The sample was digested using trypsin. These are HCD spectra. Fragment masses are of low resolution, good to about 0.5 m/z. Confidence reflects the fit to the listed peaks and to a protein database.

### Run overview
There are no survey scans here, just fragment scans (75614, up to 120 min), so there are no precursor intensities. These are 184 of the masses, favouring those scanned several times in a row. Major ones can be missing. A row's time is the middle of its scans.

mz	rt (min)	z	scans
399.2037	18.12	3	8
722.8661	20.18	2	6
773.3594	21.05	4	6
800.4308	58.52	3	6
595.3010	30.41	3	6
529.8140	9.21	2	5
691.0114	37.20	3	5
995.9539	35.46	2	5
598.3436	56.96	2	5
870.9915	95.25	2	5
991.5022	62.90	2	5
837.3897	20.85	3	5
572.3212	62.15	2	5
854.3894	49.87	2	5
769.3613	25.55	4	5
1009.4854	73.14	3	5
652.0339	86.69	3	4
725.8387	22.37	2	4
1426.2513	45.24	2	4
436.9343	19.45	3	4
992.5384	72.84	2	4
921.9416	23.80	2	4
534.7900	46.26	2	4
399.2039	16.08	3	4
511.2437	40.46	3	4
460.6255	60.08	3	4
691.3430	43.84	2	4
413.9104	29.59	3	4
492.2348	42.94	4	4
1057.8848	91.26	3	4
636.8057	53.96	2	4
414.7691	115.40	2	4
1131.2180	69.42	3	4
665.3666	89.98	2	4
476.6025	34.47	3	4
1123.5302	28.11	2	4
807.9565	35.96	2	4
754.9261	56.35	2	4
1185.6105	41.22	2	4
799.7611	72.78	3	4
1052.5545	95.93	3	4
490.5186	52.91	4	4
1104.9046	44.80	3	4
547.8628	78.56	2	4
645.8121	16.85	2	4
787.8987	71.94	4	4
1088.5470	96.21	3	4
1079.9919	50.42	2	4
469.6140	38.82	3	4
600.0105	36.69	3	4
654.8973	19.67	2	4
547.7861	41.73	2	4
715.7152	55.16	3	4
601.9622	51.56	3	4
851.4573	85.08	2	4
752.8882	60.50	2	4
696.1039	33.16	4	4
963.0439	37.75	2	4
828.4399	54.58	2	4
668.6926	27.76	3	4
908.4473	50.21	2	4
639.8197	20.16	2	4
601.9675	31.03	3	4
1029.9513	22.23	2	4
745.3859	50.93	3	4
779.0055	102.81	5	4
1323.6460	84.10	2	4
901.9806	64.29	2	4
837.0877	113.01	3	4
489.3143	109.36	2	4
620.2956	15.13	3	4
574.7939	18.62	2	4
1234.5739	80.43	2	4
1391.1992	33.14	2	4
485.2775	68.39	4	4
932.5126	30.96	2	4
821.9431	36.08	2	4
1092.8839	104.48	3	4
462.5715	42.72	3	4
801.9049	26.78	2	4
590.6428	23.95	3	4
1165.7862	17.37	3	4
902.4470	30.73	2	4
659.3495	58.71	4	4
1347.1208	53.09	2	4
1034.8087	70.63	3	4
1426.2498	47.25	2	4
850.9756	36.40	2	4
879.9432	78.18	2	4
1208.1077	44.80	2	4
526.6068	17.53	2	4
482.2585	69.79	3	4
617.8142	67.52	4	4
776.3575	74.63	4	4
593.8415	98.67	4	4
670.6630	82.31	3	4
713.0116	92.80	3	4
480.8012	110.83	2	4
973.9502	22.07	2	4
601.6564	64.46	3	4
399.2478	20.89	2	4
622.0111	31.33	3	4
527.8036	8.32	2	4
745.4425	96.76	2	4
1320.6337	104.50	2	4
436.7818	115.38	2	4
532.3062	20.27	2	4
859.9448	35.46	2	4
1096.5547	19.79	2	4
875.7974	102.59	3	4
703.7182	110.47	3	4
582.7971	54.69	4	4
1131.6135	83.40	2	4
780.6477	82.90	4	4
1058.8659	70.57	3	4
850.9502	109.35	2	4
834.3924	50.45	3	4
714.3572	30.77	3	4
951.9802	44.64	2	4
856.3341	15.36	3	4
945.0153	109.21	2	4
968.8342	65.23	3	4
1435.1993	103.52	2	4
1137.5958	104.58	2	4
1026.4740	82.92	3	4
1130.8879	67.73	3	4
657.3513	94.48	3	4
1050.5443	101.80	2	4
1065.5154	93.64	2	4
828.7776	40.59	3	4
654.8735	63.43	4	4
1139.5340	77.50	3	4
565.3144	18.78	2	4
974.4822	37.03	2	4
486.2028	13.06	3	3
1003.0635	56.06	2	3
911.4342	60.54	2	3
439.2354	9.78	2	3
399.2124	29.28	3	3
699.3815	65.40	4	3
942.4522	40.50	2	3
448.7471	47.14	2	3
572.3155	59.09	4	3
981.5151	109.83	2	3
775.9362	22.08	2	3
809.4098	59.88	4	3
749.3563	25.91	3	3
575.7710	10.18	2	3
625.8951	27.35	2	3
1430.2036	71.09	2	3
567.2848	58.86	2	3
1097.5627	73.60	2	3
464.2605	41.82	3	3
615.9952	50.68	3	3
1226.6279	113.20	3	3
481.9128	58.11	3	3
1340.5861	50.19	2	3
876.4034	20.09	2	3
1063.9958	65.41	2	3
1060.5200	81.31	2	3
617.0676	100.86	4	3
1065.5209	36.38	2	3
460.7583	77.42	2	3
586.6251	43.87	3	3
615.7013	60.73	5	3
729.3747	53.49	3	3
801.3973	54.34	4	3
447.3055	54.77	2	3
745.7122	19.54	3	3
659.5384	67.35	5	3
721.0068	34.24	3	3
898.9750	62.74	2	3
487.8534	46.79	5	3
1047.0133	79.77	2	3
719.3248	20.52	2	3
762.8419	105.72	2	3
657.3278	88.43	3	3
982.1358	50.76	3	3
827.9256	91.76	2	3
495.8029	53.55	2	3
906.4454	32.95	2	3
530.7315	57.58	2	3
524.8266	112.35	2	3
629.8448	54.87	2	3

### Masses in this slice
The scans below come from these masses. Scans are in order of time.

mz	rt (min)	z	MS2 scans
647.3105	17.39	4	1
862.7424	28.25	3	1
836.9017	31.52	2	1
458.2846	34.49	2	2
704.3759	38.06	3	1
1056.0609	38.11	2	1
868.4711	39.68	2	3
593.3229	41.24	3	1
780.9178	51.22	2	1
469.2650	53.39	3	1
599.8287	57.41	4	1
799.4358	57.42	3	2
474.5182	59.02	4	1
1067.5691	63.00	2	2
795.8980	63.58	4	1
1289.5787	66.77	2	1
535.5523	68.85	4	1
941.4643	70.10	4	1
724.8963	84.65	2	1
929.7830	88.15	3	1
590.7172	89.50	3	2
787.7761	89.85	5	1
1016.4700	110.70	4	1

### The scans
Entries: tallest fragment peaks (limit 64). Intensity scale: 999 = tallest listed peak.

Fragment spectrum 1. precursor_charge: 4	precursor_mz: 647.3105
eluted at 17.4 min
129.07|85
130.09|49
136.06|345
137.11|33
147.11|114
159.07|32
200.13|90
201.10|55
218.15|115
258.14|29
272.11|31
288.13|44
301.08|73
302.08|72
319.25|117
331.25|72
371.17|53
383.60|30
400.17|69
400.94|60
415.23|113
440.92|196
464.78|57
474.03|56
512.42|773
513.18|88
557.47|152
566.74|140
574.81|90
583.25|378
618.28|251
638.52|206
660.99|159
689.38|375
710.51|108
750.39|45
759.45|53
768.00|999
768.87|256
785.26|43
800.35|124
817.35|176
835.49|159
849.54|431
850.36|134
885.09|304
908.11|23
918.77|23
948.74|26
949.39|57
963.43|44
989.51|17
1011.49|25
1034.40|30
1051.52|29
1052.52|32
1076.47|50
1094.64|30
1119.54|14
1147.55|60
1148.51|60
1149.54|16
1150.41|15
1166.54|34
Ranked matches: {"K[Carbamyl]AEEHISSSHGDVDYAQASAELAK": "75%", "[Carbamyl]-KAEEHISSSHGDVDYAQASAELAK": "5%"}
Too few site-determining ions to place the modification firmly.
Annotation (top candidate):
y1-H2O 129.07
Imm-Y 136.06
y1 147.11
y2-H2O 200.13
y2 218.15
y3 331.25
y6 618.28
y7 689.38
b14-H2O²⁺ 759.45
b14²⁺ 768.00
y8 817.35
b15²⁺ 849.54
b16²⁺ 885.09
b17²⁺ 949.39
y10 1051.52
y11 1166.54

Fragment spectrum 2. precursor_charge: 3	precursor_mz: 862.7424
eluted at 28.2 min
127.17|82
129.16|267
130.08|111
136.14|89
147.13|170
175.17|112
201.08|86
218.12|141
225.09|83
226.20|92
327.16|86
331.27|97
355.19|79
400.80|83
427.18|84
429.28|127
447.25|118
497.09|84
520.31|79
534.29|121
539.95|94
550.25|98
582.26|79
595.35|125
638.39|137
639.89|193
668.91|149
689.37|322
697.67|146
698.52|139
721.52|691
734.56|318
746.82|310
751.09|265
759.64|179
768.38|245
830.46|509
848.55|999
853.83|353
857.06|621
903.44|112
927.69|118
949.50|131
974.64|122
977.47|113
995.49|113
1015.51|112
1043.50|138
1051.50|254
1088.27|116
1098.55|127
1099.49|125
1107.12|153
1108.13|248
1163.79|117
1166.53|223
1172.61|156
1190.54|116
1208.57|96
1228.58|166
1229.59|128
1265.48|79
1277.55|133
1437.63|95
Ranked matches: {"K[Carbamyl]AEEHISSSHGDVDYAQASAELAK": "75%", "[Carbamyl]-KAEEHISSSHGDVDYAQASAELAK": "10%"}
Too few site-determining ions to place the modification firmly.
Annotation (top candidate):
y1-H2O 129.16
Imm-Y 136.14
y1 147.13
y2-NH3 201.08
y2 218.12
b2-H2O 225.09
y3 331.27
b3-NH3 355.19
b5 638.39
y7 689.37
b14²⁺ 768.38
parent-H2O³⁺ 857.06
b17²⁺ 949.50
b9-NH3 995.49
y20²⁺ 1043.50
y10 1051.50
y21²⁺ 1108.13
y11 1166.53
y22²⁺ 1172.61
y12 1265.48
y14 1437.63

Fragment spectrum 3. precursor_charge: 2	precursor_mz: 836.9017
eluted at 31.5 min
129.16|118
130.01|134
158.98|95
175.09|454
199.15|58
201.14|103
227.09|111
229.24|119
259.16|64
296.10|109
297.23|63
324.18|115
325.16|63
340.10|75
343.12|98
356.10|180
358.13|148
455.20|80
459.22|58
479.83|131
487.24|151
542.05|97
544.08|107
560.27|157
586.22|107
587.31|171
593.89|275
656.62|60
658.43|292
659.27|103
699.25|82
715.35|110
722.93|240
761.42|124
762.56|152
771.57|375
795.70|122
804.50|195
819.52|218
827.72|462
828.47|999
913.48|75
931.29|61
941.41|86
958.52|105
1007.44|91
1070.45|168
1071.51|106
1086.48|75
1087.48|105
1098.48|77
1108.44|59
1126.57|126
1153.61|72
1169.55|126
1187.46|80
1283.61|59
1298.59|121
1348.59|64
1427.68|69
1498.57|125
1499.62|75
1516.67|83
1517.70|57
Ranked matches: {"MPEEVEELEQQRR": "99%"}
Annotation:
y1 175.09
a2 201.14
b2 229.24
b3-H2O 340.10
b3 358.13
y7²⁺ 479.83
b4 487.24
b5 586.22
y4 587.31
y9²⁺ 593.89
y10²⁺ 658.43
y5-NH3 699.25
b6 715.35
y11²⁺ 722.93
y12²⁺ 771.57
parent-H2O²⁺ 827.72
y7-NH3 941.41
y7 958.52
y8-NH3 1070.45
y8-NH3+i 1071.51
b9 1086.48
y8 1087.48
y9-NH3 1169.55
y10-NH3 1298.59
y11-NH3 1427.68
b12 1498.57
b12+i 1499.62

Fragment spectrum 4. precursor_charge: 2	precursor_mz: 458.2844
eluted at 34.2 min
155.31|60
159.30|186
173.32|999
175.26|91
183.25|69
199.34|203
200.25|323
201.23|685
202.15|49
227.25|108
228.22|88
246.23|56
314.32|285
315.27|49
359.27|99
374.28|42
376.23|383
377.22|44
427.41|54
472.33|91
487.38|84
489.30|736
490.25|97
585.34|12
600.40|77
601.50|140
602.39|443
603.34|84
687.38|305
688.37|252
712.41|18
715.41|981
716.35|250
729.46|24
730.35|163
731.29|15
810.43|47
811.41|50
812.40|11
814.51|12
Ranked matches: {"TVLILGGSR": "99%"}
Annotation:
a2 173.32
y1 175.26
b2-H2O 183.25
b2 201.23
b3 314.32
y4-NH3 359.27
y4 376.23
y4+i 377.22
b4 427.41
y5-NH3 472.33
y5 489.30
y5+i 490.25
y6-NH3 585.34
y6 602.39
y6+i 603.34
y7 715.41
y7+i 716.35

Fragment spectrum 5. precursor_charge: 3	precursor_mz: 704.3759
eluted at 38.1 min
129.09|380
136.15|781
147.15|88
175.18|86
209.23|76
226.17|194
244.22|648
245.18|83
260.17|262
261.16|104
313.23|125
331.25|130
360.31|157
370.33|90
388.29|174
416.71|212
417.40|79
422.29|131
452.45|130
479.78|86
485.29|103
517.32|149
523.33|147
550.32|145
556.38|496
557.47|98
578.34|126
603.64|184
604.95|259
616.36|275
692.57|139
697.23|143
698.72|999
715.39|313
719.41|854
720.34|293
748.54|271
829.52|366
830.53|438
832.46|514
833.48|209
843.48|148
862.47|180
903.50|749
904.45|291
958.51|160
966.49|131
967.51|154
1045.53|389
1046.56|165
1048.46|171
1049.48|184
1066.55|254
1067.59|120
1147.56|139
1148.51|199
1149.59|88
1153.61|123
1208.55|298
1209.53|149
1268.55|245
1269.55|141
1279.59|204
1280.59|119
Ranked matches: {"RNTLAYLAYSDKVVEGSPK": "99%"}
Annotation:
a1 or y1-H2O 129.09
Imm-Y 136.15
y1 147.15
y2-H2O 226.17
y2 244.22
y3 331.25
b6²⁺ 360.31
y4 388.29
b7²⁺ 416.71
y8²⁺ 422.29
b8²⁺ 452.45
y9²⁺ 479.78
b4 485.29
y5 517.32
y10²⁺ 523.33
b5 556.38
b5+i 557.47
y11²⁺ 604.95
y6 616.36
y7 715.39
b6 719.41
b6+i 720.34
b13²⁺ 748.54
b7 832.46
b7+i 833.48
y8 843.48
b15²⁺ 862.47
b8 903.50
b8+i 904.45
y9 958.51
y10 1045.53
y10+i 1046.56
b9 1066.55
b9+i 1067.59
b10 1153.61
y11 1208.55
y11+i 1209.53
b11 1268.55
b11+i 1269.55
y12 1279.59
y12+i 1280.59

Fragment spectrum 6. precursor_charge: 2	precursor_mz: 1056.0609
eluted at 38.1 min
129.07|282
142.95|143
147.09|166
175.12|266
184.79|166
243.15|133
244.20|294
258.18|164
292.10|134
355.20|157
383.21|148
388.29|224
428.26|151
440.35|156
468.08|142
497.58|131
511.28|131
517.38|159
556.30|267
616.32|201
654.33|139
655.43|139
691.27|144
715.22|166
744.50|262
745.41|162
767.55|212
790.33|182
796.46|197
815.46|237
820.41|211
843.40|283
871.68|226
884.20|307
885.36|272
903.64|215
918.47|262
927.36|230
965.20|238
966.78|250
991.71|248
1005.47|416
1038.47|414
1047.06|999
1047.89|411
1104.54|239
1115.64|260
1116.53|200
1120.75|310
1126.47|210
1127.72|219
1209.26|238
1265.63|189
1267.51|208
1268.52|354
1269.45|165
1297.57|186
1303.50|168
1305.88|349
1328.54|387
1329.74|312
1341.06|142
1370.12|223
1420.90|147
The same neutral mass as scan 5, in a different charge state and at about the same time. Shared peaks include that scan's b11, y1, y2, y4, y5, y6, y7 and y8.
Ranked matches: {"RNTLAYLAYSDKVVEGSPK": "99%"}
Annotation:
a1 or y1-H2O 129.07
y1 147.09
a2 243.15
y2 244.20
b3-NH3 355.20
y4 388.29
b4-NH3 468.08
y5 517.38
b5 556.30
y6 616.32
a6 691.27
y7 715.22
b7-NH3 815.46
y8 843.40
b8 903.64
parent-H2O²⁺ 1047.06
b11 1268.52
b11+i 1269.45

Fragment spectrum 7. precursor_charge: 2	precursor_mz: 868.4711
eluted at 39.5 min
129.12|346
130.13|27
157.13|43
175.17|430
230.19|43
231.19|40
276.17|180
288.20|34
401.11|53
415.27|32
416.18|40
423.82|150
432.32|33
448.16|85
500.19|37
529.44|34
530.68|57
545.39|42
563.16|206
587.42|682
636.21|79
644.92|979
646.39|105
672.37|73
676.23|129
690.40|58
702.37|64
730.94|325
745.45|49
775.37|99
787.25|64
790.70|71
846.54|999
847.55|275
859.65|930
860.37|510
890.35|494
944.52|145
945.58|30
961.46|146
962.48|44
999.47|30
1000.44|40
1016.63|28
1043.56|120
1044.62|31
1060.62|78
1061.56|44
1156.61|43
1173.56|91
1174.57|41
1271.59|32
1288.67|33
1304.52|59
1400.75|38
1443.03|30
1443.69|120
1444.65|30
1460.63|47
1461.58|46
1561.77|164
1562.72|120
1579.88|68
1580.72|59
Ranked matches: {"FKGDDIVDTVTLTRR": "99%"}
Annotation:
y1-H2O 157.13
y1 175.17
b2 276.17
y7²⁺ 423.82
y3 432.32
b4 448.16
y9²⁺ 530.68
y4 545.39
b5 563.16
y10²⁺ 587.42
y11²⁺ 644.92
y5 646.39
b6 676.23
y12²⁺ 702.37
y13²⁺ 730.94
y6 745.45
b7 775.37
y7 846.54
y7+i 847.55
parent-H2O²⁺ 859.65
parent-NH3²⁺ 860.37
b8 890.35
y8-NH3 944.52
y8-NH3+i 945.58
y8 961.46
y8+i 962.48
y9-NH3 1043.56
y9-NH3+i 1044.62
y9 1060.62
y9+i 1061.56
y10-NH3 1156.61
y10 or b11-H2O 1173.56
y11-NH3 1271.59
y11 1288.67
b12 1304.52
y13-NH3 1443.69
y13-NH3+i 1444.65
y13 1460.63
y13+i 1461.58
b14 1561.77
b14+i 1562.72

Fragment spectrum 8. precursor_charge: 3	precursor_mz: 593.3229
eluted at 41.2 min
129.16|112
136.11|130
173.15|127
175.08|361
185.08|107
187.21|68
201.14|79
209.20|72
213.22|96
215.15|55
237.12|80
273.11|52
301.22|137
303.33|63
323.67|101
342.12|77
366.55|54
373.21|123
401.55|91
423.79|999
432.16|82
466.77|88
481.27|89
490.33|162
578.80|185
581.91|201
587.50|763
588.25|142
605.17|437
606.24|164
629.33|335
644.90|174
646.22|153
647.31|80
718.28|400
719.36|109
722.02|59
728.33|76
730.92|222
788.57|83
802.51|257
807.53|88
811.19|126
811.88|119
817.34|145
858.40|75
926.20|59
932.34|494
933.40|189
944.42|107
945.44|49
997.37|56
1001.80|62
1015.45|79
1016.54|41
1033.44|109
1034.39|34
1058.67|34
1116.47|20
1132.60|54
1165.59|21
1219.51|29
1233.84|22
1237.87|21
Compared with scan 7, this peptide measures about 42.02 Da heavier. Shared peaks include scan 7's y1, y3, y5, y7²⁺, y11²⁺ and y13²⁺. Moved by the same mass: scan 7's b5 to 605.17, b6 to 718.28, b7 to 817.34, b8 to 932.34.
Ranked matches: {"[Acetyl]-FKGDDIVDTVTLTRR": "85%"}
Annotation:
y1 175.08
y4²⁺ 273.11
y5²⁺ 323.67
y6²⁺ 373.21
y7²⁺ 423.79
y3 432.16
b8²⁺ 466.77
y8²⁺ 481.27
y10-NH3²⁺ or y10-H2O²⁺ 578.80
b5-NH3 588.25
b5 605.17
b5+i 606.24
y5-NH3 629.33
y11²⁺ 644.90
y5 646.22
y5+i 647.31
b6 718.28
b6+i 719.36
y6-NH3 728.33
y13²⁺ 730.92
b14²⁺ 802.51
b7 817.34
b8 932.34
b8+i 933.40
y8-NH3 944.42
y8-NH3+i 945.44
b9-H2O 1015.45
b9-H2O+i 1016.54
b9 1033.44
b9+i 1034.39
b10 1132.60

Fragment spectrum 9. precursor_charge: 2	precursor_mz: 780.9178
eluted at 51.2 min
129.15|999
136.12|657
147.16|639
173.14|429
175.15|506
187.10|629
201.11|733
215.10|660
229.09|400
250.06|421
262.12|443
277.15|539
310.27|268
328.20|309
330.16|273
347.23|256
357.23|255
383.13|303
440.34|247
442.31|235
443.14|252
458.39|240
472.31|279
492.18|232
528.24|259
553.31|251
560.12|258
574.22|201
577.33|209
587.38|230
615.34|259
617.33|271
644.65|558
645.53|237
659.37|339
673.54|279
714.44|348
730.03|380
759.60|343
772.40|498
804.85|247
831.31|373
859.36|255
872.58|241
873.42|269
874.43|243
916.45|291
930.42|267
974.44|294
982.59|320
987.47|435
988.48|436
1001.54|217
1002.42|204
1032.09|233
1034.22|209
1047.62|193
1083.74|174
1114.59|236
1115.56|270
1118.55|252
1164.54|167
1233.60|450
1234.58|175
Ranked matches: {"ITLN[Deamidated]MGVGEAIADKK": "98%"}
Annotation:
y1-H2O 129.15
y1 147.16
a2 187.10
b2 215.10
b3-H2O 310.27
b3 328.20
b4 443.14
b5 574.22
y12²⁺ 617.33
y8 831.31
b9 916.45
y9 930.42
y10 or b10 987.47
y11 1118.55
y12 1233.60
y12+i 1234.58

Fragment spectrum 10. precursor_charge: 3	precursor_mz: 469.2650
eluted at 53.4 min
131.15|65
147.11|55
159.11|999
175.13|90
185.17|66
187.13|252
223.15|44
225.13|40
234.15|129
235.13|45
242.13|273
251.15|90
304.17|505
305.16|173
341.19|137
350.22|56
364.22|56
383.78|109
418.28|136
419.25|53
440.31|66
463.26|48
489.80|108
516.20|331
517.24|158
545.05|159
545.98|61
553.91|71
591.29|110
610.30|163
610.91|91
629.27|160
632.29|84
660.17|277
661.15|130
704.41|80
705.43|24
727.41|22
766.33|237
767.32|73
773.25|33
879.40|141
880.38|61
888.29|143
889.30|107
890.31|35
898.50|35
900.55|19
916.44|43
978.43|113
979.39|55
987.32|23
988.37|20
Ranked matches: {"SVLQVLHIPDER": "99%"}
Annotation:
a2 159.11
y1 175.13
b2 187.13
y2 304.17
y6²⁺ 383.78
parent-H2O³⁺ 463.26
y8²⁺ 489.80
y4 516.20
y9²⁺ 553.91
y10²⁺ 610.30
y5 629.27
y11²⁺ 660.17
y6 766.33
y6+i 767.32
y7 879.40
y7+i 880.38
y8 978.43
y8+i 979.39

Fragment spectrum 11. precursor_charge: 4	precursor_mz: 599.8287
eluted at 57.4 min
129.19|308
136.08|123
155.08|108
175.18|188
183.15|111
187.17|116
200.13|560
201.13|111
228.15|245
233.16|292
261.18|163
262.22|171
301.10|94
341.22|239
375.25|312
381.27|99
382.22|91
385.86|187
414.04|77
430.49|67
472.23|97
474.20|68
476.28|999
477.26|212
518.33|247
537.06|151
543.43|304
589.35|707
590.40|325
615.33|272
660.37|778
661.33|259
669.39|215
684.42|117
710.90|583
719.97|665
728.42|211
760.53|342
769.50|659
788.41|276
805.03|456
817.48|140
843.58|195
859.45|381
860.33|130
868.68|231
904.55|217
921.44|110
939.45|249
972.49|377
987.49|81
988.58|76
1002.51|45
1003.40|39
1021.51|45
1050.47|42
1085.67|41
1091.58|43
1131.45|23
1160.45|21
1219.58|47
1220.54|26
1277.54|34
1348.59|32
Ranked matches: {"LFKEPGVQHTAETVAQALTISR": "99%"}
Annotation:
y1 175.18
a2 233.16
b2 261.18
y2 262.22
y3 375.25
y8²⁺ 430.49
y4 476.28
y4+i 477.26
b4 518.33
y5 589.35
y5+i 590.40
b5 615.33
y6 660.37
y6+i 661.33
b12²⁺ 669.39
b13-H2O²⁺ 710.90
b13²⁺ 719.97
b14-H2O²⁺ 760.53
b14²⁺ 769.50
y7 788.41
b15²⁺ 805.03
y8 859.45
y8+i 860.33
b17²⁺ 904.55
b19-H2O²⁺ 1002.51

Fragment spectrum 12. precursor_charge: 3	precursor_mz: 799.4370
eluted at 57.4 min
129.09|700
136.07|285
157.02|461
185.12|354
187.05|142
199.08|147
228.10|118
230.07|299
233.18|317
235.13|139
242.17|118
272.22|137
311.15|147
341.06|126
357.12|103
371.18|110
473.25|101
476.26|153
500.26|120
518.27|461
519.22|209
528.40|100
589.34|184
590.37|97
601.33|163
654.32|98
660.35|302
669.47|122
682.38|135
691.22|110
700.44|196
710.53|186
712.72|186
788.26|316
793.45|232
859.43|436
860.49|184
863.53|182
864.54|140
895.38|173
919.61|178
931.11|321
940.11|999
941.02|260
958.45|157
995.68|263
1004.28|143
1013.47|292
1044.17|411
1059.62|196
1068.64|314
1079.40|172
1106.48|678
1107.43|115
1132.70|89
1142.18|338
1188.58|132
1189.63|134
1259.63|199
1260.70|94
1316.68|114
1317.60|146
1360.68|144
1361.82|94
Same neutral mass as scan 11, in a different charge state and at about the same time. The peaks in common include scan 11's b4, b12²⁺, y4, y5, y6, y7 and y8.
Ranked matches: {"LFKEPGVQHTAETVAQALTISR": "99%"}
Annotation:
y1-H2O 157.02
a2 233.18
b3-H2O 371.18
y4 476.26
b4-H2O 500.26
b4 518.27
b4+i 519.22
y5 589.34
b6-H2O 654.32
y6 660.35
b12²⁺ 669.47
y20³⁺ or b20³⁺ 712.72
y7 788.26
parent-H2O³⁺ 793.45
y8 859.43
y8+i 860.49
b17-H2O²⁺ 895.38
y18-H2O²⁺ 931.11
y18²⁺ 940.11
y9 958.45
y10 1059.62
y20²⁺ 1068.64
y21²⁺ 1142.18
y11 1188.58
y12 1259.63
y12+i 1260.70
y13 1360.68
y13+i 1361.82

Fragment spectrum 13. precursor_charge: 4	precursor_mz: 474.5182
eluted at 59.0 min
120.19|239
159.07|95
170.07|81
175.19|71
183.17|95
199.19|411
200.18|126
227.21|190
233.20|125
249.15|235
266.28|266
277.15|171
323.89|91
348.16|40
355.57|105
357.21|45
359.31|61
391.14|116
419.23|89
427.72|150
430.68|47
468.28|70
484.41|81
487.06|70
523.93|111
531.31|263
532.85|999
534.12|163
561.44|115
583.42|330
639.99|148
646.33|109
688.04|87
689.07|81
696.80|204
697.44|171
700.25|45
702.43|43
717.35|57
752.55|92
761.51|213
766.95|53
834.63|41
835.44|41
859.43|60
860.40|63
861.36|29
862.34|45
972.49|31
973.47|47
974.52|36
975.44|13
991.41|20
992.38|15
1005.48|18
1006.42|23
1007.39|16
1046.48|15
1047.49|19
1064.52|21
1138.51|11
Ranked matches: {"ILFENLTPLHAN[Deamidated]SRLR": "99%"}
Annotation:
Imm-F 120.19
y1 175.19
a2 199.19
b2 227.21
y4²⁺ 266.28
y5²⁺ 323.89
y9³⁺ 355.57
y6²⁺ 359.31
y7²⁺ 427.72
y8²⁺ 484.41
y9-H2O²⁺ 523.93
y4 531.31
y9²⁺ 532.85
y10²⁺ 583.42
y11²⁺ 639.99
y5 646.33
y12-H2O²⁺ 688.04
y12²⁺ 696.80
a6 702.43
y6 717.35
y13-H2O²⁺ 752.55
y13²⁺ 761.51
y9 1064.52

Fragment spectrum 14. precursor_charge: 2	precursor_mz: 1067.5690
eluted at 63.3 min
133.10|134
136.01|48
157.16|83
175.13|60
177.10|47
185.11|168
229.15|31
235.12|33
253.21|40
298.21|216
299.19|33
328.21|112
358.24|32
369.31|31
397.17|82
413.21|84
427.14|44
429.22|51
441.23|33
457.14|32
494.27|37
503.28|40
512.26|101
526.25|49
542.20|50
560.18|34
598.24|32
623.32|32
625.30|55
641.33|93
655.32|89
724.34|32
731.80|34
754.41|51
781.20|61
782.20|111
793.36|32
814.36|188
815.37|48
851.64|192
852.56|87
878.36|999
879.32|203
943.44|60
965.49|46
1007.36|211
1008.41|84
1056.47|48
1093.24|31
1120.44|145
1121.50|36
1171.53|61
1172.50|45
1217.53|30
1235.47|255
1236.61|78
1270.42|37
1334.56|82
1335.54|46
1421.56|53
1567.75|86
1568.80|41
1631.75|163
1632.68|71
Ranked matches: {"YVPRAVLVDLEPGTM[Oxidation]DSVR via the M+1 peak": "90%"}
Annotation:
y1-H2O 157.16
y1 175.13
a2 235.12
y5 623.32
y7 781.20
y8 878.36
y8+i 879.32
y9 1007.36
y9+i 1008.41
y10 1120.44
y10+i 1121.50
y11-H2O 1217.53
y11 1235.47
y11+i 1236.61
y12 1334.56
y12+i 1335.54

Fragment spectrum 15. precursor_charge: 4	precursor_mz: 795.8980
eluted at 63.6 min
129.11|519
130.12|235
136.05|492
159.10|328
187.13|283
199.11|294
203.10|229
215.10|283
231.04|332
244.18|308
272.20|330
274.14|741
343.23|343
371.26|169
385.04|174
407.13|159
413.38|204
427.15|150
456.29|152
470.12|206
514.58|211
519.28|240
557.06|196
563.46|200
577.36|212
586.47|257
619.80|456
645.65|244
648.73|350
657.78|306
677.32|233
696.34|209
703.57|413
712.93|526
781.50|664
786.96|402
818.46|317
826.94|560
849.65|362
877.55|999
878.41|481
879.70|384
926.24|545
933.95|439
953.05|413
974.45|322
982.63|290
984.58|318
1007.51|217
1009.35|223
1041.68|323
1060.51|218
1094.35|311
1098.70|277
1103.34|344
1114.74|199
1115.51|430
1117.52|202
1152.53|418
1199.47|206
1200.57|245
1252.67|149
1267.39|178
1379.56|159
Ranked matches: {"KFAHSN[Deamidated]GQLNDTLTEVADGTLRDLGHDVR": "40%", "KFAHSNGQLN[Deamidated]DTLTEVADGTLRDLGHDVR": "35%", "KFAHSNGQLNDTLTEVADGTLRDLGHDVR via the M+1 peak": "10%"}
Annotation (top candidate):
y2 274.14
y3-H2O 371.26
a4 456.29
b16³⁺ 586.47
y11²⁺ 619.80
b12²⁺ 657.78
y12²⁺ 677.32
y6 696.34
y13²⁺ 712.93
y15²⁺ 826.94
y16²⁺ 877.55
y17²⁺ 933.95
b9 or y18²⁺ 984.58
b10 or b21-H2O²⁺ 1098.70

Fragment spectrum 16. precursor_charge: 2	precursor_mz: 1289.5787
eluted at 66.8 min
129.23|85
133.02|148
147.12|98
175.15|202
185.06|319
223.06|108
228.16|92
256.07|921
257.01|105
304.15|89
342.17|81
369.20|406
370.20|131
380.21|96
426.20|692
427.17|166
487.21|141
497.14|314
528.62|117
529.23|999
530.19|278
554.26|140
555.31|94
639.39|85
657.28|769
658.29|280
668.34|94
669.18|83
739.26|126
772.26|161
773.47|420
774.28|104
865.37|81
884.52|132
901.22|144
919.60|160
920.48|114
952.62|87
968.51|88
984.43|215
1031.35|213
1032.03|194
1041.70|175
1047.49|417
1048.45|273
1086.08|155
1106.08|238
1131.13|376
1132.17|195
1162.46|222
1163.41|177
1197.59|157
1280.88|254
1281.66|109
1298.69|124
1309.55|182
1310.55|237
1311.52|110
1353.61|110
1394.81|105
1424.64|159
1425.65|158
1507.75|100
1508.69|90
Ranked matches: {"[Acetyl]-AAALGAGGGAGAGDDDFDQFDKPGAER": "99%"}
Annotation:
y1 175.15
b2 185.06
a3 228.16
b3 256.07
y2 304.15
b4 369.20
b4+i 370.20
b5 426.20
b5+i 427.17
b6 497.14
y5 529.23
y5+i 530.19
b7 554.26
y6-H2O 639.39
y6 657.28
y6+i 658.29
b9 668.34
b10 739.26
y7 772.26
y19²⁺ 984.43
y21²⁺ 1041.70
y9 1047.49
y9+i 1048.45
y10 1162.46
y10+i 1163.41
y25²⁺ 1197.59
y11 1309.55
y12 1424.64
y12+i 1425.65

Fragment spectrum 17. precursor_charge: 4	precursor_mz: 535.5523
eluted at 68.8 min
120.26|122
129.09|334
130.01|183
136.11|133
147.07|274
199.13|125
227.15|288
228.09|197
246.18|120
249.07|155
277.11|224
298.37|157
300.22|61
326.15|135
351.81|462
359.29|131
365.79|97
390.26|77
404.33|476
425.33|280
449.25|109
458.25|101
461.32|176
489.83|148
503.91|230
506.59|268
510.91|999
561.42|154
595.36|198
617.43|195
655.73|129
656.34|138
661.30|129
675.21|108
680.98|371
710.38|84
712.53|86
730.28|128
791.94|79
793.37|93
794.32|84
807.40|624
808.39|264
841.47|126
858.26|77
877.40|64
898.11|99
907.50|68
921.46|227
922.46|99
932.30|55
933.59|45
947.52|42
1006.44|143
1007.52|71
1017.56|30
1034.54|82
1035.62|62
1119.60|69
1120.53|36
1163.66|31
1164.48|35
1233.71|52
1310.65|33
Ranked matches: {"VPEVKYIFELNPDHVLVK": "99%"}
Annotation:
y1-H2O 129.09
Imm-Y 136.11
y1 147.07
y2 246.18
b5²⁺ 277.11
y5²⁺ 298.37
b3 326.15
y3 359.29
y7²⁺ 404.33
b4 425.33
y4 458.25
y8²⁺ 461.32
b14³⁺ 561.42
y5 595.36
y11²⁺ 656.34
y17³⁺ 680.98
y6 710.38
y12²⁺ 712.53
y7 807.40
y7+i 808.39
b14²⁺ 841.47
y14²⁺ 858.26
y15²⁺ 907.50
y8 921.46
y8+i 922.46
b16²⁺ 947.52
y9-NH3 1017.56
y9 1034.54
y9+i 1035.62
y10 1163.66
y11 1310.65

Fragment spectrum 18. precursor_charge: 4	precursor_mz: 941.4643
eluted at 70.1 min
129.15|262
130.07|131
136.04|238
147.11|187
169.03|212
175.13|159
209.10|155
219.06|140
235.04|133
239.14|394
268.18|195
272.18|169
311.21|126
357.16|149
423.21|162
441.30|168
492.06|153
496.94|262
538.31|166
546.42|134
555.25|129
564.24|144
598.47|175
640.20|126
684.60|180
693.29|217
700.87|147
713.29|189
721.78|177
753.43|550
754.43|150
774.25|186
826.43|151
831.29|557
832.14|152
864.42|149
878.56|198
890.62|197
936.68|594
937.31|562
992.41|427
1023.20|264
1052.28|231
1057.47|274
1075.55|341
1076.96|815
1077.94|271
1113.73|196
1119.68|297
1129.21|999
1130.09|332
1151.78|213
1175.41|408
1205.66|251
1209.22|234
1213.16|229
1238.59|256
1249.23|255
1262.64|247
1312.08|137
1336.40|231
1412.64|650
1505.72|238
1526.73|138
Ranked matches: {"HTAIDGGTFQNEITDRNVMGVPAVFVNGKEFGQGR via the M+1 peak": "30%", "HTAIDGGTFQNEITDRN[Deamidated]VMGVPAVFVNGKEFGQGR": "25%", "HTAIDGGTFQN[Deamidated]EITDRNVMGVPAVFVNGKEFGQGR": "10%"}
Annotation (top candidate):
y1 175.13
y4²⁺ 209.10
b2 239.14
b4 423.21
y9²⁺ 496.94
b5 538.31
y5 564.24
y17³⁺ 598.47
y6 693.29
b8 or y14²⁺ 753.43
y23³⁺ 831.29
y8 878.56
y9 992.41
y30³⁺ 1075.55
b21²⁺ 1129.21
y32³⁺ 1151.78
y33³⁺ 1175.41
y34³⁺ 1209.22
b23²⁺ 1213.16
y11 1238.59
b24²⁺ 1262.64
b25²⁺ 1336.40
y14 1505.72

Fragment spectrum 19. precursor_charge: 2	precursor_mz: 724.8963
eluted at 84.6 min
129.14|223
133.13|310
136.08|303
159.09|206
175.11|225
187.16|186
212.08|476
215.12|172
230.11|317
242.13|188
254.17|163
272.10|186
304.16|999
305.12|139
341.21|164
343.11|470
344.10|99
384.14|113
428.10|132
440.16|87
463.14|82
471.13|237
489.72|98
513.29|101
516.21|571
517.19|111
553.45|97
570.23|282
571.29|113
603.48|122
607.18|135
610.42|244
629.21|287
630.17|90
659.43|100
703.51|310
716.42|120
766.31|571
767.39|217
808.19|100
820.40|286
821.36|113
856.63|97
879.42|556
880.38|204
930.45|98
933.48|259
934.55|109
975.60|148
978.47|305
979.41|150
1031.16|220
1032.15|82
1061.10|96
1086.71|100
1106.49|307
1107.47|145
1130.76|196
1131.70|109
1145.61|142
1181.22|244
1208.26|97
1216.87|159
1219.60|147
Against scan 10, this peptide measures about 43.00 Da heavier. The peaks in common include that scan's y2, y4, y5, y6, y7, y8, y8²⁺ and y10²⁺. Moved by the same mass: scan 10's b2 to 230.11.
Ranked matches: {"[Carbamyl]-SVLQVLHIPDER": "90%"}
Annotation:
y1 175.11
b2-H2O 212.08
b2 230.11
y2 304.16
b3 343.11
y7²⁺ 440.16
b4 471.13
y8²⁺ 489.72
y4 516.21
y4+i 517.19
b5 570.23
b5+i 571.29
y10²⁺ 610.42
y5 629.21
y5+i 630.17
y6 766.31
y6+i 767.39
b7 820.40
b7+i 821.36
y7 879.42
y7+i 880.38
b8 933.48
b8+i 934.55
y8 978.47
y8+i 979.41
y9 1106.49
y9+i 1107.47
b10 1145.61
y10 1219.60

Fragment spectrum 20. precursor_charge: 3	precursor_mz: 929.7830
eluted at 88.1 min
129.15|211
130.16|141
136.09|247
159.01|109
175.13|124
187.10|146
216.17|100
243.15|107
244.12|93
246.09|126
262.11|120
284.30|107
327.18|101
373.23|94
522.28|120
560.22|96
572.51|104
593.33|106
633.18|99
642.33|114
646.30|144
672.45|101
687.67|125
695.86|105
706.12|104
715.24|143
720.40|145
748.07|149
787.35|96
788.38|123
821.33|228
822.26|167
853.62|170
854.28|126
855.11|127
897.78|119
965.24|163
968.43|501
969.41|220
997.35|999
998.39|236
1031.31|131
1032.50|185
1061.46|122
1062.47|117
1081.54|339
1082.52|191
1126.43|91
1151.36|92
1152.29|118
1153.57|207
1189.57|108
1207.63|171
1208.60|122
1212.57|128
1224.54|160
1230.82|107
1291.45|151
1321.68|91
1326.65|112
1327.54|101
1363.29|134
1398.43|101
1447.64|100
Ranked matches: {"EAARQDYNLTEVANMLFTSQSGVSR": "99%"}
Annotation:
Imm-Y 136.09
y1 175.13
y2 262.11
y6 633.18
b11²⁺ 646.30
b12²⁺ 695.86
y7 720.40
b14²⁺ 788.38
y8 821.33
y9 968.43
y9+i 969.41
b9 1061.46
y10 1081.54
y10+i 1082.52
y11 1212.57
b11 1291.45
y12 1326.65
y12+i 1327.54

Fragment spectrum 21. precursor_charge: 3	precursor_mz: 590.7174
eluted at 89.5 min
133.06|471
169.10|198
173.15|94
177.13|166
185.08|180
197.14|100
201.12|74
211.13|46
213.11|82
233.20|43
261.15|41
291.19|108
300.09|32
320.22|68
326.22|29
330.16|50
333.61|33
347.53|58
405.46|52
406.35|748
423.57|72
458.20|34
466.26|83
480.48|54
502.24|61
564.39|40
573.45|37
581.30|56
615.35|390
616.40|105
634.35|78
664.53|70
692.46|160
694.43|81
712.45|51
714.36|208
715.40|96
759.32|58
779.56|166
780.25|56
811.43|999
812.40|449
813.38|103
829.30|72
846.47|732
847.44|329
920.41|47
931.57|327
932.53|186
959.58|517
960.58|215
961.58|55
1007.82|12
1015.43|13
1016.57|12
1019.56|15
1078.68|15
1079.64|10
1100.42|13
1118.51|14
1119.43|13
Ranked matches: {"IVIRPLPGLPVIRDLV": "99%"}
Annotation:
a2 185.08
b2 213.11
b3 326.22
y7²⁺ 406.35
b9²⁺ 480.48
y4 502.24
y5 615.35
y5+i 616.40
a6 664.53
b6 692.46
y6 714.36
y6+i 715.40
y14²⁺ 779.56
y7 811.43
y7+i 812.40
b8 846.47
b8+i 847.44
b9 959.58
b9+i 960.58
y10 1078.68
y10+i 1079.64

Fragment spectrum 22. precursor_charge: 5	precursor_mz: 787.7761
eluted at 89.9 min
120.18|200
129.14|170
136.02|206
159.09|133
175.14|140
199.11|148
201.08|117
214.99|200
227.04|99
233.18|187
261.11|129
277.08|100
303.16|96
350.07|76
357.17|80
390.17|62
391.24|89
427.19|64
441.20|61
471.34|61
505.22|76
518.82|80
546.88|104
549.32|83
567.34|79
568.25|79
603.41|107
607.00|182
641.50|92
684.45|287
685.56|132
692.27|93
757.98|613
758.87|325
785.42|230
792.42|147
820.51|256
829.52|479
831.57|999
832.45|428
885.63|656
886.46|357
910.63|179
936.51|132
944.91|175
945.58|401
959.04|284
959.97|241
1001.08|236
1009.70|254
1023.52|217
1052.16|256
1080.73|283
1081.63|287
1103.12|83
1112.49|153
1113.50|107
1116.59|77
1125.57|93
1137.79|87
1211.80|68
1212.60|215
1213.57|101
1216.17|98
Ranked matches: {"M[Oxidation]MRPGEPPTREAAESLFEN[Deamidated]LFFSEDRYDLSAVGR": "45%", "M[Oxidation]MRPGEPPTREAAESLFENLFFSEDRYDLSAVGR via the M+1 peak": "40%"}
Annotation (top candidate):
Imm-F 120.18
Imm-Y 136.02
y1 175.14
b2-H2O 261.11
y8²⁺ 441.20
y5-H2O 471.34
y9²⁺ 518.82
y12²⁺ 684.45
y13²⁺ 757.98
b14²⁺ 785.42
y14²⁺ 831.57
b16²⁺ 885.63
y16²⁺ 945.58
b17²⁺ 959.04
y17-H2O²⁺ 1001.08
b18²⁺ 1023.52
y29³⁺ 1116.59
b20²⁺ 1137.79

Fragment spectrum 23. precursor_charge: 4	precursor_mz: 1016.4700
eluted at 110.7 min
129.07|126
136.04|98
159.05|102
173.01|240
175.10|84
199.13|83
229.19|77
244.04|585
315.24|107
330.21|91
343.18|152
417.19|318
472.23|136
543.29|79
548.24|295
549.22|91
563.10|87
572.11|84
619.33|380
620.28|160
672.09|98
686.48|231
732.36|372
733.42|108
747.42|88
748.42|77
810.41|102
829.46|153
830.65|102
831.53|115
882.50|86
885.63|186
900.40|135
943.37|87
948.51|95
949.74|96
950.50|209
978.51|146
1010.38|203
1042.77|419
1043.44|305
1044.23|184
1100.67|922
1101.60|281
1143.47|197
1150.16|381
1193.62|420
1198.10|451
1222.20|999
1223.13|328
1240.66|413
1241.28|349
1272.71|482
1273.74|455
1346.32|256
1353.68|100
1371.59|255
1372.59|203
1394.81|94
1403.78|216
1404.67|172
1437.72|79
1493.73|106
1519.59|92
Ranked matches: {"DGAVEAEDRVTIDFTGSVDGEEFEGGKASDFVLAMGQGR via the M+1 peak": "80%"}
Annotation:
b2 173.01
y1 175.10
b3 244.04
b4 343.18
y4 417.19
b5 or b9²⁺ 472.23
b6 543.29
y5 548.24
y5+i 549.22
y6 619.33
y6+i 620.28
b13²⁺ 686.48
y7 732.36
y7+i 733.42
y15²⁺ 747.42
b15²⁺ 810.41
y8 831.53
b17²⁺ 882.50
y17²⁺ 885.63
b9 943.37
y9 978.51
y20²⁺ 1042.77
y21²⁺ 1100.67
b11 1143.47
y22²⁺ 1150.16
y23²⁺ 1193.62
y24²⁺ 1222.20
y35³⁺ 1240.66
y25²⁺ 1272.71
y26²⁺ 1346.32
b13-H2O 1353.68
b13 1371.59
b13+i 1372.59
y27-H2O²⁺ 1394.81
y27²⁺ 1403.78
y15 1493.73

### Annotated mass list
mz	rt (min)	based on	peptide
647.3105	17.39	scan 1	K[Carbamyl]AEEHISSSHGDVDYAQASAELAK (uncertain)
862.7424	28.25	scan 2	K[Carbamyl]AEEHISSSHGDVDYAQASAELAK (site uncertain)
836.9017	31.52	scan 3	MPEEVEELEQQRR
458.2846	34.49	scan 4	TVLILGGSR
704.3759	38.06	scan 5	RNTLAYLAYSDKVVEGSPK
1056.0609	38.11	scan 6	RNTLAYLAYSDKVVEGSPK
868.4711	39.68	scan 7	FKGDDIVDTVTLTRR
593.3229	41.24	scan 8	[Acetyl]-FKGDDIVDTVTLTRR
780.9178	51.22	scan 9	ITLN[Deamidated]MGVGEAIADKK
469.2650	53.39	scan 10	SVLQVLHIPDER
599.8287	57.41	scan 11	LFKEPGVQHTAETVAQALTISR
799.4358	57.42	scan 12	LFKEPGVQHTAETVAQALTISR
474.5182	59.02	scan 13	ILFENLTPLHAN[Deamidated]SRLR
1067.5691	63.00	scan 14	YVPRAVLVDLEPGTM[Oxidation]DSVR via the M+1 peak
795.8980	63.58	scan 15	KFAHSN[Deamidated]GQLNDTLTEVADGTLRDLGHDVR (modification uncertain)
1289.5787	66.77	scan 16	[Acetyl]-AAALGAGGGAGAGDDDFDQFDKPGAER
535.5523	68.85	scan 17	VPEVKYIFELNPDHVLVK
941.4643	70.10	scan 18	HTAIDGGTFQNEITDRNVMGVPAVFVNGKEFGQGR via the M+1 peak (only a guess)
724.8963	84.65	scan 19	[Carbamyl]-SVLQVLHIPDER
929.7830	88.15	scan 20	EAARQDYNLTEVANMLFTSQSGVSR
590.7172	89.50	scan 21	IVIRPLPGLPVIRDLV
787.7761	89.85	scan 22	M[Oxidation]MRPGEPPTREAAESLFEN[Deamidated]LFFSEDRYDLSAVGR (modification uncertain)
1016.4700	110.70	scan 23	DGAVEAEDRVTIDFTGSVDGEEFEGGKASDFVLAMGQGR via the M+1 peak (uncertain)